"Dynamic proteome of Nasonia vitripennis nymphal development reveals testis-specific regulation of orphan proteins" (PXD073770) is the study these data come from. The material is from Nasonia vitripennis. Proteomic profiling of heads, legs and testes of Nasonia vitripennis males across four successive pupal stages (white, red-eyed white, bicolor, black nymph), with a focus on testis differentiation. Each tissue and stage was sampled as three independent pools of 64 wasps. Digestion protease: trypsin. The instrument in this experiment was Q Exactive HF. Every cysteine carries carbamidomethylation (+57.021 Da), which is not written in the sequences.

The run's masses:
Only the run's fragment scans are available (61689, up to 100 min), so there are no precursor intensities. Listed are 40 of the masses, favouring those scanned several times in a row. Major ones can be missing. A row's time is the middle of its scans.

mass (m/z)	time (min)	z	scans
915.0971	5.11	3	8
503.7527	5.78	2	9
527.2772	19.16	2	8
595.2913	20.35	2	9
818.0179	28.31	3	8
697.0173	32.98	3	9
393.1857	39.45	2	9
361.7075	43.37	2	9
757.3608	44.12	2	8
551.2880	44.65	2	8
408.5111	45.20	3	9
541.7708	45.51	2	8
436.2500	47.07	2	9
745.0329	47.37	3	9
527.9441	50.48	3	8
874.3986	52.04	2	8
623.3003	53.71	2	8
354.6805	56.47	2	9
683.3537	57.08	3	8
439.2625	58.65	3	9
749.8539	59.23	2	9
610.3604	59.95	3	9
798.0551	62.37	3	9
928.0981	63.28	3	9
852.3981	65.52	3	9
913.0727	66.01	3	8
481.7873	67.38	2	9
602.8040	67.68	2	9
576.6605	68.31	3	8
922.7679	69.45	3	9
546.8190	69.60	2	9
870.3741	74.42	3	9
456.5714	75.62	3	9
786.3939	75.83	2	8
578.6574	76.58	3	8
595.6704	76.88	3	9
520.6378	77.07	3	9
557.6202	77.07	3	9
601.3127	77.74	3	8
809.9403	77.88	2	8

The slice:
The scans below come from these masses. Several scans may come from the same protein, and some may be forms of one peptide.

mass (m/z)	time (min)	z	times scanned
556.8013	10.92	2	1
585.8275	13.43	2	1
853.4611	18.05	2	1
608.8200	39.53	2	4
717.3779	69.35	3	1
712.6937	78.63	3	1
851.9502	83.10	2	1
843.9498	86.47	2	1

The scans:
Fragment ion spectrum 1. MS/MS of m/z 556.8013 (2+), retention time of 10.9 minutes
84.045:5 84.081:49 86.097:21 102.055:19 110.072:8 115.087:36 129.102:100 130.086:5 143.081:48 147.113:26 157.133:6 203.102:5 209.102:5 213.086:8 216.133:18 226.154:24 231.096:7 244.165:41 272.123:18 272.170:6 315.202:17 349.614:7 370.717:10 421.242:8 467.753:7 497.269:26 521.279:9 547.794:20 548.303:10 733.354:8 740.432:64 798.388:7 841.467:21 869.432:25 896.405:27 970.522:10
Sequence: AAETPKAEAPK
Posterior probability: 0.99
From: Dihydrolipoyllysine-residue succinyltransferase component of 2-oxoglutarate dehydrogenase complex, mitochondrial (100120735, A0A7M7G6E5)
Labelled peaks: 147.113: y1+; 244.165: y2+; 315.202: y3+; 740.432: y7+; 370.717: y7++; 841.467: y8+; 421.242: y8++; 970.522: y9+; 521.279: y10++; 143.081: b2+; 272.123: b3+; 798.388: b8+; 869.432: b9+; 129.102: y1-H2O+; 130.086: y1-NH3+; 226.154: y2-H2O+; 497.269: y5-H2O+; 115.087: a2+; 547.794: prec-H2O++; 203.102: internal-ET-CO; 213.086: internal-ET-H2O; 231.096: internal-ET; 84.045: imm. E-H2O; 84.081: imm. K-NH3; 102.055: imm. E

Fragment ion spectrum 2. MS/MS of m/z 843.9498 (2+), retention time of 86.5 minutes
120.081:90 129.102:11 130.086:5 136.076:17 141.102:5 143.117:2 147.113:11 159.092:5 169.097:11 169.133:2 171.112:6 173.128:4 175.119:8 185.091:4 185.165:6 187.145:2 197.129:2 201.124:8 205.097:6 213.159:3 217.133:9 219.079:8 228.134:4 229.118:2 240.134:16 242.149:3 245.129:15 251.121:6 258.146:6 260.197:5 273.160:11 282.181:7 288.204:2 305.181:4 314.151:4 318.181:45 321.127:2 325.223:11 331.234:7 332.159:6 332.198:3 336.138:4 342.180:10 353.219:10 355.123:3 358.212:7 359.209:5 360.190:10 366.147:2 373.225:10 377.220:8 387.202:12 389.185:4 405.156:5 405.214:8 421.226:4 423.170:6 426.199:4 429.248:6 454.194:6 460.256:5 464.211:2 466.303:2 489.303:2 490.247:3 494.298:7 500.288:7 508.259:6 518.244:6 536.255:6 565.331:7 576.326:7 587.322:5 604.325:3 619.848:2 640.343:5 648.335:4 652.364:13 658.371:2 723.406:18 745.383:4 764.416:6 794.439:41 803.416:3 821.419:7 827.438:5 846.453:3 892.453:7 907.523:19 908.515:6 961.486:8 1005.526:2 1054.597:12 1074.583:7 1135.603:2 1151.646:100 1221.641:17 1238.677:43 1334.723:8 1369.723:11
Sequence: LGFMSPFIAASAYALK
Posterior probability: 0.99
From: Dihydrolipoyllysine-residue succinyltransferase component of 2-oxoglutarate dehydrogenase complex, mitochondrial (100120735, A0A7M7G6E5)
Labelled peaks: 147.113: y1+; 260.197: y2+; 331.234: y3+; 494.298: y4+; 565.331: y5+; 652.364: y6+; 723.406: y7+; 794.439: y8+; 907.523: y9+; 1054.597: y10+; 1151.646: y11+; 576.326: y11++; 1238.677: y12+; 619.848: y12++; 1369.723: y13+; 171.112: b2+; 318.181: b3+; 536.255: b5+; 129.102: y1-H2O+; 130.086: y1-NH3+; 1221.641: y12-NH3+; 518.244: b5-H2O+; 143.117: a2+; 508.259: a5+; 185.091: internal-SP; 205.097: internal-GF; 217.133: internal-PF-CO; 219.079: internal-MS; 245.129: internal-PF; 314.151: internal-SPF-H2O; 332.159: internal-SPF; 332.198: internal-FIA; 336.138: internal-GFM; 358.212: internal-PFI; 366.147: internal-FMS; 423.170: internal-GFMS; 429.248: internal-PFIA; 500.288: internal-PFIAA; 587.322: internal-PFIAAS; 120.081: imm. F; 136.076: imm. Y
Further peaks fit a co-eluting peptide: APAIIFIDELDAIGTK (2+, m/z 843.97): 169.097: b2+; 240.134: b3+; 305.181: y3+; 353.219: b4+; 466.303: b5+; 489.303: y5+; 604.325: y6+; 846.453: y8+; 961.486: y9+; 1334.723: y12+

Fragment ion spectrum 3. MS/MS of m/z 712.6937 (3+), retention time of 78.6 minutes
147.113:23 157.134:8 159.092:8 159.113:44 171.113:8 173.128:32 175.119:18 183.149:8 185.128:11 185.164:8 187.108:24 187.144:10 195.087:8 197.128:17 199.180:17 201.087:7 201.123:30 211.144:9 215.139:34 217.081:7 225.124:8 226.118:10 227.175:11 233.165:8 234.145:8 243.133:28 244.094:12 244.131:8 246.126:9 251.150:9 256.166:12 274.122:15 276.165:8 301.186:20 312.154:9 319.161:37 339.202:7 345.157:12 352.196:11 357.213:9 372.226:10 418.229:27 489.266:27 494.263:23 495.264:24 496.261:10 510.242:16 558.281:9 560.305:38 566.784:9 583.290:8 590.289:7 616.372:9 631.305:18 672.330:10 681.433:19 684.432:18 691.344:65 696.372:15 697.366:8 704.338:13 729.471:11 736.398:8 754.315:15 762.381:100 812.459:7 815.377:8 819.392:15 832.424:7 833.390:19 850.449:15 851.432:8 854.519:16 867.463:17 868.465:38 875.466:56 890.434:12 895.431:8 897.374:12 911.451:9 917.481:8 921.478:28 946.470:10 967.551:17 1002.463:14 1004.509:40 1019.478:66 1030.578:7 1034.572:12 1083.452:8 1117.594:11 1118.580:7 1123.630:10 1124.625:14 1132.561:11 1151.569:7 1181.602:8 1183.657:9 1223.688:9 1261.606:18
Sequence: SVENKNFAEIEIAMAAVGDK
Posterior probability: 0.99
From: Dihydrolipoyllysine-residue succinyltransferase component of 2-oxoglutarate dehydrogenase complex, mitochondrial (100120735, A0A7M7G6E5)
Labelled peaks: 147.113: y1+; 319.161: y3+; 418.229: y4+; 489.266: y5+; 560.305: y6+; 691.344: y7+; 762.381: y8+; 875.466: y9+; 1004.509: y10+; 1117.594: y11+; 187.108: b2+; 672.330: b6+; 819.392: b7+; 890.434: b8+; 1019.478: b9+; 510.242: b9++; 1132.561: b10+; 566.784: b10++; 1261.606: b11+; 631.305: b11++; 244.131: y2-H2O+; 159.113: a2+; 157.134: internal-IA-CO; 171.113: internal-AV; 185.128: internal-IA; 201.087: internal-AE; 215.139: internal-EI-CO; 225.124: internal-EI-H2O; 243.133: internal-EI; 244.094: internal-EN; 274.122: internal-AMA; 345.157: internal-AMAA

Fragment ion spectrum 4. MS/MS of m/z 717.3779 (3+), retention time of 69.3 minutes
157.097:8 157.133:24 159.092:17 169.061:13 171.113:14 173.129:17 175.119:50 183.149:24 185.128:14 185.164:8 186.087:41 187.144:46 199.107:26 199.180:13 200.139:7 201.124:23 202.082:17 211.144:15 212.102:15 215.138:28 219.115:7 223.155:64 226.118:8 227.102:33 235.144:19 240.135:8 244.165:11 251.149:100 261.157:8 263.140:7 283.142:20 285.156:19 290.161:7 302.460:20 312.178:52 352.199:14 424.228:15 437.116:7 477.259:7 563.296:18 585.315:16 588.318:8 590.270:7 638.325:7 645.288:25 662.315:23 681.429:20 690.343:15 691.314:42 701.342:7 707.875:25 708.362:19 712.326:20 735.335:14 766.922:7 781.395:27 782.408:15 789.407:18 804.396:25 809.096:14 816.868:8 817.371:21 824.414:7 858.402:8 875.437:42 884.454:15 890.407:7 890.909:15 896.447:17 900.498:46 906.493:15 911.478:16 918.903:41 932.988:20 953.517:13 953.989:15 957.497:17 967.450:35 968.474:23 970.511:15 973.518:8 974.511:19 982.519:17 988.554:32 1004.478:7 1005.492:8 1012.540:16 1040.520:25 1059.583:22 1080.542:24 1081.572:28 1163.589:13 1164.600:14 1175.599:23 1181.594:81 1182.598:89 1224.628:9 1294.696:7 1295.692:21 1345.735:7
Sequence: GQVVIRPMMYVALTYDHR isolated at M+1
Posterior probability: 0.99
From: Dihydrolipoyllysine-residue succinyltransferase component of 2-oxoglutarate dehydrogenase complex, mitochondrial (100120735, A0A7M7G6E5)
Labelled peaks: 175.119: y1+; 312.178: y2+; 590.270: y4+; 691.314: y5+; 804.396: y6+; 875.437: y7+; 974.511: y8+; 932.988: y15++; 982.519: y16++; 186.087: b2+; 285.156: b3+; 1012.540: b9+; 1175.599: b10+; 588.318: b10++; 1345.735: b12+; 858.402: y7-NH3+; 957.497: y8-NH3+; 973.518: y16-H2O++; 169.061: b2-NH3+

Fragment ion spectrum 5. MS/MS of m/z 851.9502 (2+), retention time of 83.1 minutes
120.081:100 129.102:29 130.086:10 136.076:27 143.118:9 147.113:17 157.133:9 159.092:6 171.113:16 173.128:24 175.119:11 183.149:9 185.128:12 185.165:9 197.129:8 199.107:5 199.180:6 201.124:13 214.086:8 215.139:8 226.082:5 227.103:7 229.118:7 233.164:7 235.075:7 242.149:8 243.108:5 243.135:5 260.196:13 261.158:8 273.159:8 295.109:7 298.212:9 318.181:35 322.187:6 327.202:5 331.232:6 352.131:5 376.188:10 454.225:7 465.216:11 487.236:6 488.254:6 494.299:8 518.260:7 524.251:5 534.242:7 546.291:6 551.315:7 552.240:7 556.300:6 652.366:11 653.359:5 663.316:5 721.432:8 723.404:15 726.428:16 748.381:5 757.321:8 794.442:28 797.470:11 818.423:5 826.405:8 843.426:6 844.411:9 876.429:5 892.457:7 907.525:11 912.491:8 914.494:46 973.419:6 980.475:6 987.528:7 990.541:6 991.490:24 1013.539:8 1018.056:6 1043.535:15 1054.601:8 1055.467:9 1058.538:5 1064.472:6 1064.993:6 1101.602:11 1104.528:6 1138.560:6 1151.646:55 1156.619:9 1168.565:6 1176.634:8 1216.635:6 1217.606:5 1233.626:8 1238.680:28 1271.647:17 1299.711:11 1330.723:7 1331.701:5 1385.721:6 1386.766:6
Against scan 2, the neutral mass is about 16.00 Da heavier. The peaks in common include scan 2's y4+, y6+, y7+, y8+, y9+, y10+, y11+ and y12+. Shifted by that mass: that scan's y13+ to 1385.721.
Sequence: LGFM[+15.9949]SPFIAASAYALK
Posterior probability: 0.99
From: Dihydrolipoyllysine-residue succinyltransferase component of 2-oxoglutarate dehydrogenase complex, mitochondrial (100120735, A0A7M7G6E5)
Labelled peaks: 147.113: y1+; 260.196: y2+; 331.232: y3+; 494.299: y4+; 652.366: y6+; 723.404: y7+; 794.442: y8+; 907.525: y9+; 1054.601: y10+; 1151.646: y11+; 1238.680: y12+; 1385.721: y13+; 171.113: b2+; 318.181: b3+; 465.216: b4+; 1138.560: b11+; 129.102: y1-H2O+; 130.086: y1-NH3+; 534.242: b5-H2O+; 987.528: b10-CH4SO+; 143.118: a2+; 843.426: prec-NH3++; 157.133: internal-IA-CO; 185.128: internal-IA; 233.164: internal-FI-CO; 235.075: internal-M[+15.9949]S; 261.158: internal-FI; 295.109: internal-FM[+15.9949]; 352.131: internal-GFM[+15.9949]; 120.081: imm. F; 136.076: imm. Y

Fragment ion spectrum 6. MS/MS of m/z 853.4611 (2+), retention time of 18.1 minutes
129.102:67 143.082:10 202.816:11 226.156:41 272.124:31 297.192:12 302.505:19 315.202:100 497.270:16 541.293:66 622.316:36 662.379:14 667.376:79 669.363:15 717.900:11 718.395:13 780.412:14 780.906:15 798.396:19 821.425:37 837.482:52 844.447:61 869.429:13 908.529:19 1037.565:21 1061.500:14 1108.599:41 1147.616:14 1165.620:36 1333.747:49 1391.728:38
Relative to scan 1, this peptide measures about 593.32 Da heavier. Recurring here: that scan's b2+, b3+, b8+ and b9+. Moved by the same mass, divided by the ion's charge: scan 1's y2+ to 837.482 (y8+ here), y3+ to 908.529 (y9+ here), y7+ to 1333.747 (y13+ here), y7++ to 667.376 (y13++ here), y8++ to 717.900 (y14++ here).
Sequence: AAETPKAEAPKAPEPAK
Posterior probability: 0.99
From: Dihydrolipoyllysine-residue succinyltransferase component of 2-oxoglutarate dehydrogenase complex, mitochondrial (100120735, A0A7M7G6E5)
Labelled peaks: 315.202: y3+; 541.293: y5+; 837.482: y8+; 908.529: y9+; 1037.565: y10+; 1108.599: y11+; 1333.747: y13+; 667.376: y13++; 717.900: y14++; 143.082: b2+; 272.124: b3+; 669.363: b7+; 798.396: b8+; 869.429: b9+; 1165.620: b12+; 1391.728: b14+; 780.412: b16++; 129.102: y1-H2O+; 297.192: y3-H2O+; 1147.616: b12-H2O+; 844.447: prec-H2O++; 226.156: internal-PK; 497.270: internal-PKAEA

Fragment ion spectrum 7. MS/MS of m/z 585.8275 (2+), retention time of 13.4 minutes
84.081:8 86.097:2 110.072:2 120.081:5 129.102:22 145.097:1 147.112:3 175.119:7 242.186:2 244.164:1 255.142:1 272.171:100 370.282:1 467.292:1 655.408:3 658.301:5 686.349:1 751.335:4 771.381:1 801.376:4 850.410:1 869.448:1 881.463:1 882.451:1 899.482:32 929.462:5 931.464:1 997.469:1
Sequence: KIKDAVEDPR
Posterior probability: 0.99
From: Dihydrolipoyllysine-residue succinyltransferase component of 2-oxoglutarate dehydrogenase complex, mitochondrial (100120735, A0A7M7G6E5)
Labelled peaks: 175.119: y1+; 272.171: y2+; 686.349: y6+; 801.376: y7+; 929.462: y8+; 242.186: b2+; 370.282: b3+; 655.408: b6+; 899.482: b8+; 255.142: y2-NH3+; 467.292: b4-H2O+; 881.463: b8-H2O+; 882.451: b8-NH3+; 84.081: imm. K-NH3; 86.097: imm. L/I

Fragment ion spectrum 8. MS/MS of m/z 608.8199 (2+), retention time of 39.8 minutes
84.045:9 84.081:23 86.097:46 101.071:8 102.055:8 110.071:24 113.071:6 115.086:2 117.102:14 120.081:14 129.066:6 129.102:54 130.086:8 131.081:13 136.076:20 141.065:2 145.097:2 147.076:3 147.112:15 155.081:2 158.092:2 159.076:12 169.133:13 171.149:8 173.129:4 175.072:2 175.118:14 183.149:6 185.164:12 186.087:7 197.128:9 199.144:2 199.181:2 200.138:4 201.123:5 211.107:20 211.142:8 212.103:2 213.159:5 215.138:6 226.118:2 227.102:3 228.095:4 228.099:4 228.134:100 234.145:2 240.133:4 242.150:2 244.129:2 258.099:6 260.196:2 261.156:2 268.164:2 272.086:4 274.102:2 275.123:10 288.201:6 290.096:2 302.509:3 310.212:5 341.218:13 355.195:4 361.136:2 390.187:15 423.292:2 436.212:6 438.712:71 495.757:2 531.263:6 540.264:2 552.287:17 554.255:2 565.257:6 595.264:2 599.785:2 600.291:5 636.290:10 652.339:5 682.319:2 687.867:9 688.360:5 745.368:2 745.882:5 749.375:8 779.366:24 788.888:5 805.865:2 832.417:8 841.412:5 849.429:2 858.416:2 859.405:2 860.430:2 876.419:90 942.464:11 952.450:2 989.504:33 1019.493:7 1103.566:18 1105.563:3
Sequence: VQLPPQDYTR
Posterior probability: 0.99
From: Dihydrolipoyllysine-residue succinyltransferase component of 2-oxoglutarate dehydrogenase complex, mitochondrial (100120735, A0A7M7G6E5)
Labelled peaks: 175.118: y1+; 554.255: y4+; 682.319: y5+; 779.366: y6+; 390.187: y6++; 876.419: y7+; 438.712: y7++; 989.504: y8+; 228.134: b2+; 341.218: b3+; 158.092: y1-NH3+; 858.416: y7-H2O+; 211.107: b2-NH3+; 200.138: a2+; 183.149: internal-LP-CO; 211.142: internal-LP; 226.118: internal-PQ; 242.150: internal-QL; 84.045: imm. Q-NH3; 86.097: imm. L/I; 101.071: imm. Q; 136.076: imm. Y
Further peaks fit a co-eluting peptide: ASSSDASLPEKLAESSSR (3+, m/z 607.97): 159.076: b2+; 436.212: y4+; 565.257: y5+; 636.290: y6+; 749.375: y7+; 1103.566: y10+

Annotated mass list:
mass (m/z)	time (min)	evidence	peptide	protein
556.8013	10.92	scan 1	AAETPKAEAPK	Dihydrolipoyllysine-residue succinyltransferase component of 2-oxoglutarate dehydrogenase complex, mitochondrial (A0A7M7G6E5)
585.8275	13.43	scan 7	KIKDAVEDPR	Dihydrolipoyllysine-residue succinyltransferase component of 2-oxoglutarate dehydrogenase complex, mitochondrial (A0A7M7G6E5)
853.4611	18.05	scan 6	AAETPKAEAPKAPEPAK	Dihydrolipoyllysine-residue succinyltransferase component of 2-oxoglutarate dehydrogenase complex, mitochondrial (A0A7M7G6E5)
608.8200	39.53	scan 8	VQLPPQDYTR	Dihydrolipoyllysine-residue succinyltransferase component of 2-oxoglutarate dehydrogenase complex, mitochondrial (A0A7M7G6E5)
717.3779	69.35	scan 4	GQVVIRPMMYVALTYDHR isolated at M+1	Dihydrolipoyllysine-residue succinyltransferase component of 2-oxoglutarate dehydrogenase complex, mitochondrial (A0A7M7G6E5)
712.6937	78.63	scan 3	SVENKNFAEIEIAMAAVGDK	Dihydrolipoyllysine-residue succinyltransferase component of 2-oxoglutarate dehydrogenase complex, mitochondrial (A0A7M7G6E5)
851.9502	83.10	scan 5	LGFM[+15.9949]SPFIAASAYALK	Dihydrolipoyllysine-residue succinyltransferase component of 2-oxoglutarate dehydrogenase complex, mitochondrial (A0A7M7G6E5)
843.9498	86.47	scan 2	LGFMSPFIAASAYALK	Dihydrolipoyllysine-residue succinyltransferase component of 2-oxoglutarate dehydrogenase complex, mitochondrial (A0A7M7G6E5)

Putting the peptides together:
- Scans 1, 2, 3, 4, 5, 6, 7 and 8: 7 peptides of Dihydrolipoyllysine-residue succinyltransferase component of 2-oxoglutarate dehydrogenase complex, mitochondrial (100120735, A0A7M7G6E5). These scans cover residues 164-180, 237-246, 310-325, 364-383, 438-455 and 468-477 of its 483 residues.